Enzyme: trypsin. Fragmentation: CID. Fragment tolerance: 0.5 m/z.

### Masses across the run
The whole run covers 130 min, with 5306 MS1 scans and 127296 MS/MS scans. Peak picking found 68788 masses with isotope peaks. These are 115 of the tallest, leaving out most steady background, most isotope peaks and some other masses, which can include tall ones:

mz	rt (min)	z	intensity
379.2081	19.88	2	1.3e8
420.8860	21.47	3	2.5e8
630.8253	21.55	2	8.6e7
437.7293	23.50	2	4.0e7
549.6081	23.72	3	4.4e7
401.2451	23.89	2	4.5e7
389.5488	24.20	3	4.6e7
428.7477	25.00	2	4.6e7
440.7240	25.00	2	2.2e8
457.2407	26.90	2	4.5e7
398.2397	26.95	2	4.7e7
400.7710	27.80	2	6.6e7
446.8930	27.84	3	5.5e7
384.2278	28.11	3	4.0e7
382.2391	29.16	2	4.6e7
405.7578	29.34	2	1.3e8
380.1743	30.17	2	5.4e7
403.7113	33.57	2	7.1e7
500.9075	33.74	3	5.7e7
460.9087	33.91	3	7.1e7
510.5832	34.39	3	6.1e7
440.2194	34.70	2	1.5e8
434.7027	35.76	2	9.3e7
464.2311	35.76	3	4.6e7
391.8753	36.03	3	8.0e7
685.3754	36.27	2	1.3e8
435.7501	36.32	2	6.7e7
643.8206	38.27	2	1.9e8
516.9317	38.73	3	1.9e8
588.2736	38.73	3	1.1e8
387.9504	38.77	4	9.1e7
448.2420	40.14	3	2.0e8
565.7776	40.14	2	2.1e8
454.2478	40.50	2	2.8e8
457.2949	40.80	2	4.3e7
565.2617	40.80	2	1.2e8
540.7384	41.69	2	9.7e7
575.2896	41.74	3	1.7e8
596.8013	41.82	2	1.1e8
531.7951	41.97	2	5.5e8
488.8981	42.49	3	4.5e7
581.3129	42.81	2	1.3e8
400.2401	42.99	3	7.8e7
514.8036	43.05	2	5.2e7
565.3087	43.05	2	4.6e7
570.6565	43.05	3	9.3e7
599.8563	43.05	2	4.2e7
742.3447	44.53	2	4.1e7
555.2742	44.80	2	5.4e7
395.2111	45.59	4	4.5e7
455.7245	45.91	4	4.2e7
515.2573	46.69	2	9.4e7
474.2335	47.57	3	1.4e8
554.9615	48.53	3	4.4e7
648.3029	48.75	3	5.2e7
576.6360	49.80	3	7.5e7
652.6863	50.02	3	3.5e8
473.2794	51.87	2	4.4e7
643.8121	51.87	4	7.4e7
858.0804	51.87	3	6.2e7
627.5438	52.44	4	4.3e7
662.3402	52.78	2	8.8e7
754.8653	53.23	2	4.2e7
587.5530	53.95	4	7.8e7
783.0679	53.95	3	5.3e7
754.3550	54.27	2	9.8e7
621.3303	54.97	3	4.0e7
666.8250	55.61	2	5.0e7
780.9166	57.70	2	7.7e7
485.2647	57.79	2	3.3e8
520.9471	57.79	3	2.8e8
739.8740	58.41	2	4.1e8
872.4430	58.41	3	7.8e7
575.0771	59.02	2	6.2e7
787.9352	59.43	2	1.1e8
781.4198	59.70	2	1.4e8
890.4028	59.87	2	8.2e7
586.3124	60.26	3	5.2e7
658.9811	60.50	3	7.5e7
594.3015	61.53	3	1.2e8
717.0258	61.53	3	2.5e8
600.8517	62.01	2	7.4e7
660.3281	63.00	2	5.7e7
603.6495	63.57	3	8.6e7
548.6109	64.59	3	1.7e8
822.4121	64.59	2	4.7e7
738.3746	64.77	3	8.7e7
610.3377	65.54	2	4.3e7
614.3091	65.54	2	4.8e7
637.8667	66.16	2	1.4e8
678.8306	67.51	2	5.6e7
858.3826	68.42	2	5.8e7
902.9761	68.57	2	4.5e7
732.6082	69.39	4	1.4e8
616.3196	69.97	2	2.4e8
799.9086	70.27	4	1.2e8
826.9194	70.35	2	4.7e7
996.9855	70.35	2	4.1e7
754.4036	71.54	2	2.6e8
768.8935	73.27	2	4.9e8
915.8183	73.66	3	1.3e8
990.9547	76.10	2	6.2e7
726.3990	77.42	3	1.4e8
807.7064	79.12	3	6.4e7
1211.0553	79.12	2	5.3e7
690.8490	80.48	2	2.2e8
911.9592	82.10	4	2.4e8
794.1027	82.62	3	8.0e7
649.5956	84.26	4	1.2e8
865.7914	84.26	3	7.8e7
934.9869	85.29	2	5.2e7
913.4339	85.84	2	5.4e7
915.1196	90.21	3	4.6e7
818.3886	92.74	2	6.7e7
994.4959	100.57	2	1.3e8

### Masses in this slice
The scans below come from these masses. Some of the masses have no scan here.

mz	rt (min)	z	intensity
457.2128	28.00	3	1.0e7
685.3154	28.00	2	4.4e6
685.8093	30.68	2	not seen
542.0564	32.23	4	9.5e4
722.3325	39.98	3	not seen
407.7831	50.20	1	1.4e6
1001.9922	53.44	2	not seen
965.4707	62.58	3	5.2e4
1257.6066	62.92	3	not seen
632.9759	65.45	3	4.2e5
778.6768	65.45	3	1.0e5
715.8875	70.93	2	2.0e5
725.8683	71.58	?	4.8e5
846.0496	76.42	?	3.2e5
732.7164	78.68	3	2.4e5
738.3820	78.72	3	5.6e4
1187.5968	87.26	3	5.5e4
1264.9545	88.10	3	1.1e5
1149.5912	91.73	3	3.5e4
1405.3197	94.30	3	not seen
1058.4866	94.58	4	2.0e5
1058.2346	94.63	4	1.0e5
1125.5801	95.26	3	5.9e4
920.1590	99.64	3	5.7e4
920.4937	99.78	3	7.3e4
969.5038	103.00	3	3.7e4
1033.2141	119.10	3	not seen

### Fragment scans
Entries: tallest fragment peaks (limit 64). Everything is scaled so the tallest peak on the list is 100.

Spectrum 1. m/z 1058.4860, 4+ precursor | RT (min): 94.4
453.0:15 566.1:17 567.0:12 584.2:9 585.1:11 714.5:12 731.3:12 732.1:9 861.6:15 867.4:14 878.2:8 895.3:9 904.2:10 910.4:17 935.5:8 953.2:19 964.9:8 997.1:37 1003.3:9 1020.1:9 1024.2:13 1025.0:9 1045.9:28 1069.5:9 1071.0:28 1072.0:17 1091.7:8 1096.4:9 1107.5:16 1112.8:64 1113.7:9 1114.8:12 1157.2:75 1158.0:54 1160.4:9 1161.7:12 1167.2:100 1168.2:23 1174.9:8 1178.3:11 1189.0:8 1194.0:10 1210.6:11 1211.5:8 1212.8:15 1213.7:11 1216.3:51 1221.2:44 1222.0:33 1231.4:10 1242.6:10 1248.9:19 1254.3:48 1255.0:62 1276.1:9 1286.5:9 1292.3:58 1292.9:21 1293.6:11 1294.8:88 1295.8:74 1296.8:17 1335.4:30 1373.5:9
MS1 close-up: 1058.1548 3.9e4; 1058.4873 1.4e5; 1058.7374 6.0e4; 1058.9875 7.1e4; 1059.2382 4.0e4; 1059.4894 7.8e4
Matches: {"LNEIDFYEAFMEEPM[Oxidation]TIPDKPNSEEEIVSFVEEHR at M+1": "possible, 50%", "something unlisted": "possible, 50%"}
Annotation: 585.1 -> b5, 714.5 -> y18(3+) or b6-18, 867.4 -> y22(3+) or a7, 895.3 -> b7, 910.4 -> y23(3+), 997.1 -> y25(3+), 1045.9 -> b17(2+) or y26(3+), 1071.0 -> y18(2+), 1112.8 -> y28(3+), 1167.2 -> y29(3+), 1178.3 -> y20(2+), 1216.3 -> y30(3+), 1242.6 -> b10, 1254.3 -> y31(3+), 1292.3 -> y32(3+), 1335.4 -> y33(3+), 1373.5 -> b11 or y11

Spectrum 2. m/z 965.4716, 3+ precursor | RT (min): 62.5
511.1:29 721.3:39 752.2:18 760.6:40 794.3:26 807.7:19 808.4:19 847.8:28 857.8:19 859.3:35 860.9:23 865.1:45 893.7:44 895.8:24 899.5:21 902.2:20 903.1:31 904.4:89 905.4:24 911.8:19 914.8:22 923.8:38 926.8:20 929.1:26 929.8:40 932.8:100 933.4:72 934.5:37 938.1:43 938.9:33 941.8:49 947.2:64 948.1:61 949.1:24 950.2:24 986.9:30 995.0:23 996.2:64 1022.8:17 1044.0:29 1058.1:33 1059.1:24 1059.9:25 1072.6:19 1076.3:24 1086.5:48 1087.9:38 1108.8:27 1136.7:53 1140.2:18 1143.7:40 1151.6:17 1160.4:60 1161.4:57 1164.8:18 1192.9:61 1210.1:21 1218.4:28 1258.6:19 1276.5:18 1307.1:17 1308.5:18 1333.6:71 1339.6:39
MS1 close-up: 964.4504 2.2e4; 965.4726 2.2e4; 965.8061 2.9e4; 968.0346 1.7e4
Matches: {"GPARPSLPGAPPDEVYLSDS[Phospho]PAEPAPVK": "likely, 70%", "GPARPSLPGAPPDEVYLS[Phospho]DSPAEPAPVK": "unlikely, 20%", "something unlisted": "unlikely, 10%"}
The site of the modification is ambiguous.
Annotation for the leading candidate: 511.1 -> y5, 721.3 -> b15(2+), 808.4 -> y8, 859.3 -> b17(2+), 903.1 -> b18(2+), 904.4 -> b10, 905.4 -> b10 M+1, 932.8 -> precursor-98(3+), 995.0 -> b20-98(2+), 996.2 -> y18(2+), 1044.0 -> b20(2+) or b21-98(2+), 1059.9 -> y20(2+), 1072.6 -> y10-18, 1108.8 -> y21(2+), 1143.7 -> b23-98(2+), 1192.9 -> b23(2+), 1276.5 -> b26-98(2+) or b25(2+)

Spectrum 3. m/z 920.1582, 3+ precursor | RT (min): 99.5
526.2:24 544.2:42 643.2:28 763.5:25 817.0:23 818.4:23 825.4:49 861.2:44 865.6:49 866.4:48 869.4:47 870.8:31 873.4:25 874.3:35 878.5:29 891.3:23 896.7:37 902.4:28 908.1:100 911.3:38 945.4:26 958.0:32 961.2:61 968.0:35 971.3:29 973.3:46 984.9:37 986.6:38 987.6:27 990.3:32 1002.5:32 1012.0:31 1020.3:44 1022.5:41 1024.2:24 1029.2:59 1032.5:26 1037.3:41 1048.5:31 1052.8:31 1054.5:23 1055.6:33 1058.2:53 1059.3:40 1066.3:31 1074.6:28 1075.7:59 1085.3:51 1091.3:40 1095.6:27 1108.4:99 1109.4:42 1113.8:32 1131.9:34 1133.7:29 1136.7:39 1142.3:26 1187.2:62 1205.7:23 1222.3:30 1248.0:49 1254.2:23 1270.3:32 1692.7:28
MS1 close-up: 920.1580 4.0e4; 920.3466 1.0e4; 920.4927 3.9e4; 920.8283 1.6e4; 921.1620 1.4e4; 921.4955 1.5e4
Matches: {"SNYLLNTTIAGVEEADVVLLVGTNPR": "probable, 90%"}
Annotation: 526.2 -> y5-18, 544.2 -> y5, 643.2 -> y6, 869.4 -> y8, 945.4 -> b18(2+), 1002.5 -> b19(2+) or b9-18, 1020.3 -> b9, 1091.3 -> b10, 1108.4 -> b21(2+), 1136.7 -> b22(2+), 1187.2 -> b23(2+)

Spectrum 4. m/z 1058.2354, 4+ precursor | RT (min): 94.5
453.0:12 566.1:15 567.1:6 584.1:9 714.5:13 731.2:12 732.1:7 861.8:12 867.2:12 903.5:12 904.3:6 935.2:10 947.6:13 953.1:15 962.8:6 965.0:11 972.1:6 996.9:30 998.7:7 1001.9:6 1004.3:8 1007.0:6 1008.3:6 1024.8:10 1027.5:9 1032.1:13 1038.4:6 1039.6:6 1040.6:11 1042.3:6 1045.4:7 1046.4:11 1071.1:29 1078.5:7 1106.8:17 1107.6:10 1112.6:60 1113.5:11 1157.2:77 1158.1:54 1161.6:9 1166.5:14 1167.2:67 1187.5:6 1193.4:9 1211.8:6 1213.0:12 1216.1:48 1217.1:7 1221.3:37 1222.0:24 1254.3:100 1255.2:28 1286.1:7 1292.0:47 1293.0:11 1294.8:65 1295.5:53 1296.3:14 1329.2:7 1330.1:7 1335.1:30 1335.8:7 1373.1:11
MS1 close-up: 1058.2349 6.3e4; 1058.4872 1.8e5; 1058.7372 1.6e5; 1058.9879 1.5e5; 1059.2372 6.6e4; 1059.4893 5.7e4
Matches: {"LNEIDFYEAFM[Oxidation]EEPMTIPDKPNSEEEIVSFVEEHR": "likely, 80%", "LNEIDFYEAFMEEPM[Oxidation]TIPDKPNSEEEIVSFVEEHR": "unlikely, 10%"}
The site of the modification is ambiguous.
Annotation for the leading candidate: 714.5 -> y18(3+) or b6-18, 861.8 -> y22(3+), 903.5 -> y7, 965.0 -> y16(2+), 996.9 -> y25(3+), 1045.4 -> b17(2+), 1071.1 -> y18(2+), 1078.5 -> b9-17, 1112.6 -> y28(3+), 1167.2 -> y29(3+), 1254.3 -> y31(3+), 1292.0 -> y22(2+) or y32(3+), 1335.1 -> y33(3+), 1373.1 -> y34(3+)

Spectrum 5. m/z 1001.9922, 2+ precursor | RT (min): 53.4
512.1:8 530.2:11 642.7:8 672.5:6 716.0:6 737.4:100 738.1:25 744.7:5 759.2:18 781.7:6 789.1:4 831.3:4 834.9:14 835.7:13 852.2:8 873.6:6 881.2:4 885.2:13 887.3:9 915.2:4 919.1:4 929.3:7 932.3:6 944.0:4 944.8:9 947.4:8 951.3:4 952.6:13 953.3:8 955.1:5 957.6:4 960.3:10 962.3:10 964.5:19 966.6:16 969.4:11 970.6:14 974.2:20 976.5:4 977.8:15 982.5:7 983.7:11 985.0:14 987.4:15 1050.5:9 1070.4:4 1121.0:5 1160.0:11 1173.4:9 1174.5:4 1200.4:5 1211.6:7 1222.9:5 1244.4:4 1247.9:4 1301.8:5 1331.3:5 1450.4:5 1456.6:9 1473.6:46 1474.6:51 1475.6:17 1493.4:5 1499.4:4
Matches: {"NTN[Deamidated]AGAPPGTAYQSPLSLSR": "possible, 55%", "N[Deamidated]TNAGAPPGTAYQSPLSLSR": "unlikely, 20%", "something unlisted": "unlikely, 25%"}
The site of the modification is ambiguous.
Annotation for the leading candidate: 512.1 -> b6-18, 530.2 -> b6, 672.5 -> y6, 737.4 -> y14(2+), 759.2 -> y7, 887.3 -> y8, 944.8 -> y19(2+), 1050.5 -> y9, 1244.4 -> b13, 1456.6 -> y14-17, 1473.6 -> y14, 1474.6 -> y14 M+1

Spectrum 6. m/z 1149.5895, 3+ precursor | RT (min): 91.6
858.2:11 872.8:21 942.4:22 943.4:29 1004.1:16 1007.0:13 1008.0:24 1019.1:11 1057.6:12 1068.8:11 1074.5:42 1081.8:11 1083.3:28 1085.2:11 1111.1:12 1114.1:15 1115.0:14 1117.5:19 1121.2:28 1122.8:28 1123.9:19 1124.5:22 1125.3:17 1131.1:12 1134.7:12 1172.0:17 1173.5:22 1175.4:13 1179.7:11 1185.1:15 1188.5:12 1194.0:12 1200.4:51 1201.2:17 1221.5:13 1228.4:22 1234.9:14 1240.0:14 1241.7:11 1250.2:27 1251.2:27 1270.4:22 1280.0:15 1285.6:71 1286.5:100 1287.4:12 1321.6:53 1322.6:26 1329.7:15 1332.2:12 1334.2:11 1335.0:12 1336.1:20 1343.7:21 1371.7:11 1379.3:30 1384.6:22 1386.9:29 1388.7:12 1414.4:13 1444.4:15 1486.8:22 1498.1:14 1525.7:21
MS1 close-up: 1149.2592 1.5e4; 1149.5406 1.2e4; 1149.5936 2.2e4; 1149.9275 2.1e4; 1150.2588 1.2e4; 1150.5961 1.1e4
Matches: unidentified

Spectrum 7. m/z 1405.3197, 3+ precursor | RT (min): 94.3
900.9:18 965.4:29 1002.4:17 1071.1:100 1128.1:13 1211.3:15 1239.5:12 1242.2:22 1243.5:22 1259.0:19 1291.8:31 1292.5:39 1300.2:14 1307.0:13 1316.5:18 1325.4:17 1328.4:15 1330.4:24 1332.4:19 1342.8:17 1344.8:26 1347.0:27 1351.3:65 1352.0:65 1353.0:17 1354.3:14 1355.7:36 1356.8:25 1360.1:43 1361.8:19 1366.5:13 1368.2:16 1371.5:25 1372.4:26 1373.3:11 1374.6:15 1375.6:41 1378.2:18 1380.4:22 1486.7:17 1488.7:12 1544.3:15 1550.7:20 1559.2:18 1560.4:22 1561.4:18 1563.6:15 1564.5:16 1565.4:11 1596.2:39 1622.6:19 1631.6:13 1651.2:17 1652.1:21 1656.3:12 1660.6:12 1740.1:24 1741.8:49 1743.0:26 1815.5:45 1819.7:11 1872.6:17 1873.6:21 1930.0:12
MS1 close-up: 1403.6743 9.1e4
Matches: {"LNEIDFYEAFMEEPMTIPDKPNSEEEIVSFVEEHR": "confident, 99%"}
Annotation: 1002.4 -> y8, 1071.1 -> y18(2+), 1292.5 -> y22(2+), 1355.7 -> b11-18 or y11-18, 1486.7 -> y25(2+), 1550.7 -> b26(2+), 1560.4 -> y26(2+), 1596.2 -> y27(2+), 1631.6 -> b13, 1656.3 -> b28(2+), 1660.6 -> y28(2+), 1741.8 -> y29(2+), 1815.5 -> y30(2+)

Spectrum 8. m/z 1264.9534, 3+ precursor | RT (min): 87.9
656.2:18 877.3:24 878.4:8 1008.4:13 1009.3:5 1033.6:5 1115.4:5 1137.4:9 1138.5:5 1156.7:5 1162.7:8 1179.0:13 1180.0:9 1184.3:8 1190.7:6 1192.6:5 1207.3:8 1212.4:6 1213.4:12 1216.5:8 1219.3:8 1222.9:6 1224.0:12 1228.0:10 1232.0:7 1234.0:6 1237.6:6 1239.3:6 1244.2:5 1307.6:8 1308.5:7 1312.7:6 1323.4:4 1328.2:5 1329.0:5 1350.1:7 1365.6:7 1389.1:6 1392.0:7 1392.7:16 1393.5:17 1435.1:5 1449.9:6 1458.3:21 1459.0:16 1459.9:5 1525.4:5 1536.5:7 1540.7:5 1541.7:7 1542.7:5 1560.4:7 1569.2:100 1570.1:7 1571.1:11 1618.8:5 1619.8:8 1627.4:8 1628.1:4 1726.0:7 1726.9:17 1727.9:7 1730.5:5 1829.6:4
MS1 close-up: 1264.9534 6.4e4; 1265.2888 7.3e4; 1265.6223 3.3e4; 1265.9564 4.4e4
Matches: {"KAEEVVPPAMYQFSQYVC[Carbamidomethyl]QQTGLEMPQLPTPPK at M+1": "likely, 80%", "something unlisted": "unlikely, 20%"}
Annotation: 656.2 -> b6, 877.3 -> y8, 878.4 -> y8 M+1, 1008.4 -> y9, 1009.3 -> y9 M+1, 1137.4 -> y10, 1138.5 -> y10 M+1, 1192.6 -> b20(2+), 1216.5 -> y21-17(2+) or y21-18(2+), 1234.0 -> b21-18(2+), 1307.6 -> y12, 1308.5 -> y12 M+1, 1328.2 -> b23(2+), 1392.7 -> b24(2+), 1458.3 -> b25(2+), 1569.2 -> y27(2+), 1571.1 -> b27(2+), 1627.4 -> b28(2+)

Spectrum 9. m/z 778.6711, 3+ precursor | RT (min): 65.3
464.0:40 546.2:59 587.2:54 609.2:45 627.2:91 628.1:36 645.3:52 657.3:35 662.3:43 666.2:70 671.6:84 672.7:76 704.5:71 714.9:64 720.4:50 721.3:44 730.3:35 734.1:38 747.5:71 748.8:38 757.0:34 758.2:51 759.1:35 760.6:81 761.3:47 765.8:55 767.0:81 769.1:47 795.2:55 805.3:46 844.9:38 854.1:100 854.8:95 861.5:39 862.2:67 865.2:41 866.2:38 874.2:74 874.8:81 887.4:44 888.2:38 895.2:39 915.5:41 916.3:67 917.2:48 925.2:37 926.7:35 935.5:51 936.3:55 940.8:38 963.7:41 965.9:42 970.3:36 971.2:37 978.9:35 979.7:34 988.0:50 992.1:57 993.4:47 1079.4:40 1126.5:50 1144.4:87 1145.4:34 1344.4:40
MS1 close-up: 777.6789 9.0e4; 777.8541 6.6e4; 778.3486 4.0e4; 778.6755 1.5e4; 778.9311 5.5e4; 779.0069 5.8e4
Matches: {"TSLADVC[Carbamidomethyl]FVEEQN[Deamidated]NVYC[Carbamidomethyl]ER": "unlikely, 10%", "TSLADVC[Carbamidomethyl]FVEEQ[Deamidated]NNVYC[Carbamidomethyl]ER": "unlikely, 10%", "TSLADVC[Carbamidomethyl]FVEEQNN[Deamidated]VYC[Carbamidomethyl]ER": "unlikely, 10%", "something unlisted": "likely, 70%"}
The site of the modification is ambiguous.
Annotation for the leading candidate: 464.0 -> y3, 587.2 -> b6, 627.2 -> y4, 628.1 -> y4 M+1, 671.6 -> y10(2+), 874.2 -> y13(2+), 993.4 -> b9

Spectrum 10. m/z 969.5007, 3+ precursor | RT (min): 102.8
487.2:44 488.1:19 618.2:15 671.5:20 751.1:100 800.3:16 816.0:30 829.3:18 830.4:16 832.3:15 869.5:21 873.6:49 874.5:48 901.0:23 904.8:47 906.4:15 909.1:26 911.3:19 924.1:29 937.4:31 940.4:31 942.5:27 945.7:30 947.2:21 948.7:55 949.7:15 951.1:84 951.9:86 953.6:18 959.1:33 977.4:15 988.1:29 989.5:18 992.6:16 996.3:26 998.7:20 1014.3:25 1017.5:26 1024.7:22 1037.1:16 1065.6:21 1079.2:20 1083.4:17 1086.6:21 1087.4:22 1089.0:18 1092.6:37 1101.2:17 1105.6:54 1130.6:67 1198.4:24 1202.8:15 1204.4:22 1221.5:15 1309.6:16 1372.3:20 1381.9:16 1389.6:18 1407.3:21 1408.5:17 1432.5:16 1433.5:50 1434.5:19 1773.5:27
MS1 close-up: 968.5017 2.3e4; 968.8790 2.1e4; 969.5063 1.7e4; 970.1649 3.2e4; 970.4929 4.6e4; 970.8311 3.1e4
Matches: {"VDGDIRDAAIIDVTSSFTSLVLDNVNR at M+1": "likely, 65%", "something unlisted": "unlikely, 35%"}
Annotation: 829.3 -> y7, 940.4 -> y17(2+), 942.5 -> y8, 988.1 -> y18-18(2+), 1089.0 -> b21(2+), 1130.6 -> y10, 1202.8 -> b23(2+)

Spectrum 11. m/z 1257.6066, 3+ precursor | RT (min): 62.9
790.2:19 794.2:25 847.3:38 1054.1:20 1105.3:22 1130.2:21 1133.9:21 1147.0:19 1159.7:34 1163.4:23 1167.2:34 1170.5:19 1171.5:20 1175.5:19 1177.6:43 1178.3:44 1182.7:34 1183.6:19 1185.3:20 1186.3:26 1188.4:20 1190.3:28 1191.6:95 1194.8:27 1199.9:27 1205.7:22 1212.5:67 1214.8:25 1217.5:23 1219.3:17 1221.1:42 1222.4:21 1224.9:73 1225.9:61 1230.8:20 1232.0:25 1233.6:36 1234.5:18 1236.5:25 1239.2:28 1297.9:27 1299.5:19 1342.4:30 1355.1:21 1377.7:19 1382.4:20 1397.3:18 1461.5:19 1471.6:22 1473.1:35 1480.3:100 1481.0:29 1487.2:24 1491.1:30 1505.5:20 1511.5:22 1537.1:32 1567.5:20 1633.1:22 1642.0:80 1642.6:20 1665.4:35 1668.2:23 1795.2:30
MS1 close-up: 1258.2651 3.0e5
Matches: {"SGGASEPLLPHQPSLETQLYCGQAEGGSEGPSTSGTLK": "probable, 90%"}
Annotation: 790.2 -> y8, 794.2 -> b9-18, 847.3 -> y9, 1105.3 -> b21(2+), 1133.9 -> b22(2+), 1167.2 -> y34(3+), 1177.6 -> y13, 1233.6 -> b24(2+), 1297.9 -> b25(2+), 1299.5 -> y26(2+), 1377.7 -> y15, 1471.6 -> b15, 1480.3 -> y29(2+), 1491.1 -> b30(2+), 1505.5 -> y16, 1537.1 -> y30(2+), 1642.0 -> y32(2+), 1665.4 -> y18, 1668.2 -> b34-18(2+)

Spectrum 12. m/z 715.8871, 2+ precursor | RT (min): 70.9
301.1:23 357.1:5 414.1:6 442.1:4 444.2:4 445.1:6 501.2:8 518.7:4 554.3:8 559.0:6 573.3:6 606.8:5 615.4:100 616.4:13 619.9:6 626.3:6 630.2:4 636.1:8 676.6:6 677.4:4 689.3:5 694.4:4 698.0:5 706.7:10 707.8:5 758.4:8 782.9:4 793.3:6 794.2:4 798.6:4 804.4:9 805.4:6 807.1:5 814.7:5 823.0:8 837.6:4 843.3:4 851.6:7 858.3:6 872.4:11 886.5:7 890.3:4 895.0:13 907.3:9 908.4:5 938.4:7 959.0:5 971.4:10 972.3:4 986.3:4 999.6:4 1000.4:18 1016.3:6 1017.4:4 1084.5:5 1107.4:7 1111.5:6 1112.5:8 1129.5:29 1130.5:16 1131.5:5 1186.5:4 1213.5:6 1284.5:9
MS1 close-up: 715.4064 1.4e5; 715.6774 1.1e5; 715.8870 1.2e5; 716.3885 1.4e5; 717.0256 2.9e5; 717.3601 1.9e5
Matches: {"NMTLVDAIQQVAK": "probable, 90%"}
Annotation: 442.1 -> b4-18, 445.1 -> y4, 573.3 -> y5, 706.7 -> precursor-18(2+), 858.3 -> b8, 872.4 -> y8, 971.4 -> y9, 972.3 -> y9 M+1, 986.3 -> b9, 1084.5 -> y10, 1213.5 -> b11, 1284.5 -> b12

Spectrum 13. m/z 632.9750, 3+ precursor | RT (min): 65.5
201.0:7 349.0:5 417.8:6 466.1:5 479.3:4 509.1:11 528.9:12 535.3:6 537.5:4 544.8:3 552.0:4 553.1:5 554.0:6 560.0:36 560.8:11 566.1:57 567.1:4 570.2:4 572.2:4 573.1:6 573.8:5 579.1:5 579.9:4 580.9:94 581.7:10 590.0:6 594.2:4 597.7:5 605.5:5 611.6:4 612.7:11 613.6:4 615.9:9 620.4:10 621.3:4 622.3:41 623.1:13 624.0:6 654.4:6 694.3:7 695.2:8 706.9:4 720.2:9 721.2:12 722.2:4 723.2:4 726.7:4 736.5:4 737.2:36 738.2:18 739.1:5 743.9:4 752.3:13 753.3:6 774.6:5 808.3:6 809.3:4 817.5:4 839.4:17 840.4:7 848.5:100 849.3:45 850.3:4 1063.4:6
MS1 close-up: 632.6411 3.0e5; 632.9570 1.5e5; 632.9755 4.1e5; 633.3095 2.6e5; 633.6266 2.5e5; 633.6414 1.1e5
Matches: {"LSC[Carbamidomethyl]FPLDGSAKFSHSSR at M+1": "likely, 70%", "something unlisted": "unlikely, 30%"}
Annotation: 201.0 -> b2, 349.0 -> y3, 566.1 -> y15(3+), 573.1 -> y5, 695.2 -> y13(2+), 720.2 -> y6, 839.4 -> y15-18(2+), 848.5 -> y7 or y15(2+), 1063.4 -> y10

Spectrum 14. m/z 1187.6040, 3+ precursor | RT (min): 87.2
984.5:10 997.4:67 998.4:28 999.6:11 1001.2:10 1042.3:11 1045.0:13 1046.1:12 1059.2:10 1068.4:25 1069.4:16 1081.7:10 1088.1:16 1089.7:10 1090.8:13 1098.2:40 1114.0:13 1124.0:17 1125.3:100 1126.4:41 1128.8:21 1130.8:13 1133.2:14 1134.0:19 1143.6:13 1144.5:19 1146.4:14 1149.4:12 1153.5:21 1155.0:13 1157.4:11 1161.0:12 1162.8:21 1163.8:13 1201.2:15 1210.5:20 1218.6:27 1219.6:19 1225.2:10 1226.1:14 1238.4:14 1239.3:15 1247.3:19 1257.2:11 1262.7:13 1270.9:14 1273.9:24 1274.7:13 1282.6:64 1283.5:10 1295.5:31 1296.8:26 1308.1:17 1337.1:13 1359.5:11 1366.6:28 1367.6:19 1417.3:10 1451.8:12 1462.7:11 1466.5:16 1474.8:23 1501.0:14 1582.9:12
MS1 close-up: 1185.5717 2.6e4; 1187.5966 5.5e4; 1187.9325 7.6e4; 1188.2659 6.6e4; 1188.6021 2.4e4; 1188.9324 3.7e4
Matches: {"ISNLKENTLYQFQVSAMNIAGLGAPSTVSECFK": "probable, 90%"}
Annotation: 984.5 -> b17(2+), 997.4 -> y9, 998.4 -> y9 M+1, 1068.4 -> y10, 1069.4 -> y10 M+1, 1098.2 -> b19(2+), 1125.3 -> y11, 1126.4 -> y11 M+1, 1218.6 -> b22(2+), 1247.3 -> b23(2+), 1282.6 -> b24(2+), 1295.5 -> y13, 1366.6 -> y14, 1367.6 -> y14 M+1, 1462.7 -> y15-17, 1474.8 -> b28(2+), 1582.9 -> b30(2+)

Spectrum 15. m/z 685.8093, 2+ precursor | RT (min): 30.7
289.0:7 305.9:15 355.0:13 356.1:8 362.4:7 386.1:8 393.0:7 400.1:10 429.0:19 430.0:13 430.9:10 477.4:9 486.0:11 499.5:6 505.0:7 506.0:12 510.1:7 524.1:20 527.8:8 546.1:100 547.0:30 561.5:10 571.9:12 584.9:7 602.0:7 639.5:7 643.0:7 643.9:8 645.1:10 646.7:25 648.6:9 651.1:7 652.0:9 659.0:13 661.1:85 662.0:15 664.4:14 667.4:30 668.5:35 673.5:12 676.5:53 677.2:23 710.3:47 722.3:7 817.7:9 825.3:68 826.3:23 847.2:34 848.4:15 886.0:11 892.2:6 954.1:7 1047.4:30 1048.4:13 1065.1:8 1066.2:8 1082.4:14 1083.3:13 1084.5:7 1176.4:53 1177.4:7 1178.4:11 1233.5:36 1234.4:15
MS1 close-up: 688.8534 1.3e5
Matches: {"HGESLWN[Deamidated]QENR": "confident, 98%"}
Annotation: 289.0 -> y2, 393.0 -> b4-18, 400.1 -> y3-18, 524.1 -> b5, 546.1 -> y4, 547.0 -> y4 M+1, 661.1 -> y5, 662.0 -> y5 M+1, 676.5 -> precursor-18(2+), 710.3 -> b6, 825.3 -> b7, 826.3 -> b7 M+1, 847.2 -> y6, 848.4 -> y6 M+1, 1047.4 -> y8, 1048.4 -> y8 M+1, 1082.4 -> b9, 1176.4 -> y9, 1177.4 -> y9 M+1, 1178.4 -> b10-18, 1233.5 -> y10, 1234.4 -> y10 M+1

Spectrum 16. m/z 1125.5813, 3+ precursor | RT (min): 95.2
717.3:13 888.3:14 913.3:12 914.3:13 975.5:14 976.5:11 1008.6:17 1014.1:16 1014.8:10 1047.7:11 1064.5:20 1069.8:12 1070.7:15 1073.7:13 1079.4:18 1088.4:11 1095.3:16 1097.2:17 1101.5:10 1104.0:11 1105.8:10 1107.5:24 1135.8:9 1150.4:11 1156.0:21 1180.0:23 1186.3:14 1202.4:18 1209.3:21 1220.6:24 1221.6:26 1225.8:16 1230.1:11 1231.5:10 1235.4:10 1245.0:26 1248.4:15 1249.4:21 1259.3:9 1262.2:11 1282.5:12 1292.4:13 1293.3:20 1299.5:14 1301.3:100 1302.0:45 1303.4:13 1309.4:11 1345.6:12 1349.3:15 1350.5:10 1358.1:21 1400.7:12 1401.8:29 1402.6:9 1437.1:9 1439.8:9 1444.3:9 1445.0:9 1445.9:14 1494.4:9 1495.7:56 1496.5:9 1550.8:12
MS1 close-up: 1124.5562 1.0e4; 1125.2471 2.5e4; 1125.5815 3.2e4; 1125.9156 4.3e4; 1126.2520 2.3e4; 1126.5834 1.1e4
Matches: {"LTGLTSSIPDM[Oxidation]ILGHLFSQEELSGNSELIQK at M+1": "possible, 40%", "LTGLTSSIPDM[Oxidation]ILGHLFSQ[Deamidated]EELSGNSELIQK": "unlikely, 15%", "something unlisted": "possible, 45%"}
Annotation for the leading candidate: 717.3 -> y6, 888.3 -> y8, 975.5 -> y9, 976.5 -> y9 M+1, 1008.6 -> y18(2+), 1014.8 -> b19(2+), 1301.3 -> y23(2+), 1437.1 -> b27(2+), 1445.0 -> y26(2+), 1495.7 -> y27(2+)

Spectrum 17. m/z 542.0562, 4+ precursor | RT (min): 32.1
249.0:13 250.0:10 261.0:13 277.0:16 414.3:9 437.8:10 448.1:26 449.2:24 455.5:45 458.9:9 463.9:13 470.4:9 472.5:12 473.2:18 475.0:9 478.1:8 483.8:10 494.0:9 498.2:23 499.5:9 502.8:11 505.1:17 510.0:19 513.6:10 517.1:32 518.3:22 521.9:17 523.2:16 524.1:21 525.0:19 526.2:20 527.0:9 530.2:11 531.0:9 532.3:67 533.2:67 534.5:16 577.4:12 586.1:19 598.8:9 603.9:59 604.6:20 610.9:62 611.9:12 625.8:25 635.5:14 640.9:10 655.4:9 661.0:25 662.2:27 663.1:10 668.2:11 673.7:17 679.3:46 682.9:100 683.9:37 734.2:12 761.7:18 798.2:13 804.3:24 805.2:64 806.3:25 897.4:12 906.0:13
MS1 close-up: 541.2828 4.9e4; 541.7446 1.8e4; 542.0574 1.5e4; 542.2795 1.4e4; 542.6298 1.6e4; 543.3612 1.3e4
Matches: {"KPEPPPAKVPEVPKEAPPEK at M+1": "possible, 50%", "something unlisted": "possible, 50%"}
Annotation: 470.4 -> y4, 532.3 -> b5-17, 586.1 -> b11(2+), 610.9 -> y11(2+), 635.5 -> b12(2+), 679.3 -> y19(3+)

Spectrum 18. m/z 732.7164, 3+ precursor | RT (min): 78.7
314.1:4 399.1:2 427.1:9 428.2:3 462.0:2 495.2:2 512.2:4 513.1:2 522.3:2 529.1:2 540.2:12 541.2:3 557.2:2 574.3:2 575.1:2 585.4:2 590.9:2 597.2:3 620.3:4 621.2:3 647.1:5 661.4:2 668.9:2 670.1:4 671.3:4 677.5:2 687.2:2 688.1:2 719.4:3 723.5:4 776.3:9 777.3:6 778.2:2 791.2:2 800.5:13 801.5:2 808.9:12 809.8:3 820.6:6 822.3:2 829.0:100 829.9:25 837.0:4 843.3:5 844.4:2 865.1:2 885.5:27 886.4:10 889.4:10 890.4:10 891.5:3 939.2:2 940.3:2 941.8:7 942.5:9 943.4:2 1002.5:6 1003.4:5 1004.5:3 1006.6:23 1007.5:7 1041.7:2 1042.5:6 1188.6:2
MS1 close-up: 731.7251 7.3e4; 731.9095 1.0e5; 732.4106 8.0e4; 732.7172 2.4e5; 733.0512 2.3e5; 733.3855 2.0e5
Matches: {"IAELLGMDLASLEITAHNER": "confident, 99%"}
Annotation: 314.1 -> b3, 427.1 -> b4, 428.2 -> b4 M+1, 540.2 -> b5, 541.2 -> b5 M+1, 585.4 -> y10(2+), 597.2 -> b6, 800.5 -> y14(2+), 829.0 -> y15(2+), 843.3 -> b8, 844.4 -> b8 M+1, 885.5 -> y16(2+), 890.4 -> b17(2+), 942.5 -> y17(2+), 1006.6 -> y18(2+)

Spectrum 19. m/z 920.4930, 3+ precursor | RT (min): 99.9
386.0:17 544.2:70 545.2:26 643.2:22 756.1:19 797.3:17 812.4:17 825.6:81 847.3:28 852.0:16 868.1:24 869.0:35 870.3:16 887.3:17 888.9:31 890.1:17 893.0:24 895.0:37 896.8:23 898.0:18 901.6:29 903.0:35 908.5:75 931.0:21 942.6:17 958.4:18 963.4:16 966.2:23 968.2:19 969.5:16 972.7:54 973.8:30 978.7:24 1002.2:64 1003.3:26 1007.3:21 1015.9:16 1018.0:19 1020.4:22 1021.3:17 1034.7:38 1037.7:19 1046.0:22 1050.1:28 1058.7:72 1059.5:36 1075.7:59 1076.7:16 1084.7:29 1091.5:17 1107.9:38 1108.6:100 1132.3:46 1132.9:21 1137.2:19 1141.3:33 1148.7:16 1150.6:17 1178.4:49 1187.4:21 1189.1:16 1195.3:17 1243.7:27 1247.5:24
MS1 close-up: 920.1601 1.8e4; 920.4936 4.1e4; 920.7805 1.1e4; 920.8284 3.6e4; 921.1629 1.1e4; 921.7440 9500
Matches: {"SNYLLNTTIAGVEEADVVLLVGTNPR at M+1": "likely, 65%", "something unlisted": "unlikely, 35%"}
Annotation: 386.0 -> y3, 544.2 -> y5, 545.2 -> y5 M+1, 643.2 -> y6, 870.3 -> y17(2+), 1002.2 -> b19(2+), 1020.4 -> b9, 1021.3 -> b9 M+1, 1058.7 -> b20(2+), 1084.7 -> y21(2+), 1091.5 -> b10, 1108.6 -> b21(2+), 1141.3 -> y22(2+), 1148.7 -> b11, 1178.4 -> b23-18(2+), 1187.4 -> b23(2+), 1247.5 -> b12

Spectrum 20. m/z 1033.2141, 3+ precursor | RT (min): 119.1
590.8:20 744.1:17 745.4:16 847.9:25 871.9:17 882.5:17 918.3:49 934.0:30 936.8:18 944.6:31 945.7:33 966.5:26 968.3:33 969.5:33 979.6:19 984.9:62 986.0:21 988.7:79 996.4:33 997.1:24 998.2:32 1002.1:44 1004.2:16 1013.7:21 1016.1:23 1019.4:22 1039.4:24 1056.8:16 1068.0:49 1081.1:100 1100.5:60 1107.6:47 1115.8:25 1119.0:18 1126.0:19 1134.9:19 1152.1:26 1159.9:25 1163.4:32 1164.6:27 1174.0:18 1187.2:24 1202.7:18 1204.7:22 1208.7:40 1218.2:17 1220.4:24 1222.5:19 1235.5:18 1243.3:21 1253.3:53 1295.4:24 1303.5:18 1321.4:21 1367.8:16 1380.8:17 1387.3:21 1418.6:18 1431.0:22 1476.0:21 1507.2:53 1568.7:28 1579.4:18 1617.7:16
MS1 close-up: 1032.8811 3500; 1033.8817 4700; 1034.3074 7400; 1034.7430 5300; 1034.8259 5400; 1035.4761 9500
Matches: no confident match

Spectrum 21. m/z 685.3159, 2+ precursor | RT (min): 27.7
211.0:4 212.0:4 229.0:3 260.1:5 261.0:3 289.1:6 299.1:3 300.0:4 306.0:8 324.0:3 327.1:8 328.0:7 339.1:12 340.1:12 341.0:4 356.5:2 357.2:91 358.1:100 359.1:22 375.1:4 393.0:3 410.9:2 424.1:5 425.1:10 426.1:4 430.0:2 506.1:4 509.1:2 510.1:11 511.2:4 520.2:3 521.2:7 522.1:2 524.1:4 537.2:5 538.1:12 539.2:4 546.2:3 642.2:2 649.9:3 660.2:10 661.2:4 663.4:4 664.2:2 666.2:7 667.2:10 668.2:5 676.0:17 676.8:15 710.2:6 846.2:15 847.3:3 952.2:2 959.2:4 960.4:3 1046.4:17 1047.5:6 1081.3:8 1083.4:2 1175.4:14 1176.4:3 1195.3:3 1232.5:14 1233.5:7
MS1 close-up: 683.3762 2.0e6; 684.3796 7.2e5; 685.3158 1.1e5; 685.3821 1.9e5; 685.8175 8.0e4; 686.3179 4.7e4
Relative to scan 15, this peptide measures about 0.99 Da lighter. The peaks in common include that scan's b5, b6, y2 and y4.
Matches: {"HGESLWNQENR": "confident, 99%"}
Annotation: 289.1 -> y2, 306.0 -> b3-18, 324.0 -> b3, 393.0 -> b4-18, 410.9 -> b4, 506.1 -> b5-18, 524.1 -> b5, 546.2 -> y4, 642.2 -> y5-18, 660.2 -> y5, 661.2 -> y5 M+1, 676.0 -> precursor-18(2+), 710.2 -> b6, 846.2 -> y6, 847.3 -> y6 M+1, 952.2 -> b8, 1046.4 -> y8, 1047.5 -> y8 M+1, 1081.3 -> b9, 1175.4 -> y9, 1176.4 -> y9 M+1, 1195.3 -> b10, 1232.5 -> y10, 1233.5 -> y10 M+1

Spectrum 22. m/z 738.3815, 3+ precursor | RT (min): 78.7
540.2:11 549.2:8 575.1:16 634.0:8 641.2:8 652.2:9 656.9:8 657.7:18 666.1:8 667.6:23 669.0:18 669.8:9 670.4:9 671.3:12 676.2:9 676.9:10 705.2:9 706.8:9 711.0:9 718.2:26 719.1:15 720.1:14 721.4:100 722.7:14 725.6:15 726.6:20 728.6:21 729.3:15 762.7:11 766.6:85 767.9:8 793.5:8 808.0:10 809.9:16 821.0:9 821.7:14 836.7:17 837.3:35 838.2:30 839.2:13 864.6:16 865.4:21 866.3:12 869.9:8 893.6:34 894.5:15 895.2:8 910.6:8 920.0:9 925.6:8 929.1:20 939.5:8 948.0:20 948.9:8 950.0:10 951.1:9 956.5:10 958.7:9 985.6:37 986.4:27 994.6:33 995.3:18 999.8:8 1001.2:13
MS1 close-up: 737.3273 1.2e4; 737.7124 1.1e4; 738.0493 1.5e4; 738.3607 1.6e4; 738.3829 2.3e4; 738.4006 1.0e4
Matches: {"IAELLGM[Oxidation]DLASLEITAHNER at M+1": "unlikely, 30%", "something unlisted": "likely, 70%"}
Annotation: 540.2 -> b5, 634.0 -> y17(3+), 837.3 -> y15(2+), 893.6 -> y16(2+), 950.0 -> y17(2+)

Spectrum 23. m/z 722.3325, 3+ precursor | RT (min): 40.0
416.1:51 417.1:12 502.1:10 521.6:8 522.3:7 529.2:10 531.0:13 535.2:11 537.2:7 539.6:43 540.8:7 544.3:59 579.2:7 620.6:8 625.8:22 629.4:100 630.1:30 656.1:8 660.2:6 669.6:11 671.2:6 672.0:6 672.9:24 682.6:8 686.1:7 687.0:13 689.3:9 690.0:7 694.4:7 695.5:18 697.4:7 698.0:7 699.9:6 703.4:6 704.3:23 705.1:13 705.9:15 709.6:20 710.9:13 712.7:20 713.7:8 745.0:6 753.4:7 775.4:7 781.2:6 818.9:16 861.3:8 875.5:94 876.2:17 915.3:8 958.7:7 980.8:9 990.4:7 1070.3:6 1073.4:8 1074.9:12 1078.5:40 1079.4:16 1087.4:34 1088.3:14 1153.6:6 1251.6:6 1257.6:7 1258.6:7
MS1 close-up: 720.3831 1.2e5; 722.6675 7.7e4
Matches: {"RGQC[Carbamidomethyl]PSTQYPSQDMLPGSR": "confident, 99%"}
Annotation: 416.1 -> y4, 417.1 -> y4 M+1, 502.1 -> b4, 529.2 -> y5, 535.2 -> y10-18(2+), 539.6 -> b9(2+), 544.3 -> y10(2+), 625.8 -> y11(2+), 660.2 -> y6, 686.1 -> b6, 687.0 -> b12-18(2+), 690.0 -> y12(2+), 695.5 -> b12(2+), 753.4 -> b13(2+), 775.4 -> y7, 818.9 -> b14(2+), 875.5 -> b15(2+), 915.3 -> b8, 990.4 -> y9, 1078.5 -> b9, 1079.4 -> b9 M+1, 1087.4 -> y10, 1088.3 -> y10 M+1

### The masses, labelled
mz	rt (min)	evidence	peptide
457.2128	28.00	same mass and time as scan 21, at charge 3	HGESLWNQENR
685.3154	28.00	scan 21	HGESLWNQENR
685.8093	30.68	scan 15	HGESLWN[Deamidated]QENR
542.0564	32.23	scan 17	KPEPPPAKVPEVPKEAPPEK at M+1 (only a guess)
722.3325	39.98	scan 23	RGQC[Carbamidomethyl]PSTQYPSQDMLPGSR
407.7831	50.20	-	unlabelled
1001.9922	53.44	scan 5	NTN[Deamidated]AGAPPGTAYQSPLSLSR (uncertain)
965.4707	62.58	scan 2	GPARPSLPGAPPDEVYLSDS[Phospho]PAEPAPVK (site uncertain)
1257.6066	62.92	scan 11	SGGASEPLLPHQPSLETQLYCGQAEGGSEGPSTSGTLK
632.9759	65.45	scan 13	LSC[Carbamidomethyl]FPLDGSAKFSHSSR at M+1 (uncertain)
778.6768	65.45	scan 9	TSLADVC[Carbamidomethyl]FVEEQN[Deamidated]NVYC[Carbamidomethyl]ER (only a guess)
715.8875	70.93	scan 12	NMTLVDAIQQVAK
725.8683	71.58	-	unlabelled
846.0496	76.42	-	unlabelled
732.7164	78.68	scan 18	IAELLGMDLASLEITAHNER
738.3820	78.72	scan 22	IAELLGM[Oxidation]DLASLEITAHNER at M+1 (only a guess)
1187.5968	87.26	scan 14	ISNLKENTLYQFQVSAMNIAGLGAPSTVSECFK
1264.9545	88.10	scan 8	KAEEVVPPAMYQFSQYVC[Carbamidomethyl]QQTGLEMPQLPTPPK at M+1 (uncertain)
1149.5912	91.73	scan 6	unlabelled
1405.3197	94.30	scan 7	LNEIDFYEAFMEEPMTIPDKPNSEEEIVSFVEEHR
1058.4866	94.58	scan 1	LNEIDFYEAFMEEPM[Oxidation]TIPDKPNSEEEIVSFVEEHR at M+1 (uncertain)
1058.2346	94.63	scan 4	LNEIDFYEAFM[Oxidation]EEPMTIPDKPNSEEEIVSFVEEHR (site uncertain)
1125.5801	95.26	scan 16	LTGLTSSIPDM[Oxidation]ILGHLFSQEELSGNSELIQK at M+1 (only a guess)
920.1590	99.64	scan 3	SNYLLNTTIAGVEEADVVLLVGTNPR
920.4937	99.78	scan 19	SNYLLNTTIAGVEEADVVLLVGTNPR at M+1 (uncertain)
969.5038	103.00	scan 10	VDGDIRDAAIIDVTSSFTSLVLDNVNR at M+1 (uncertain)
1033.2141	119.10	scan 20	unlabelled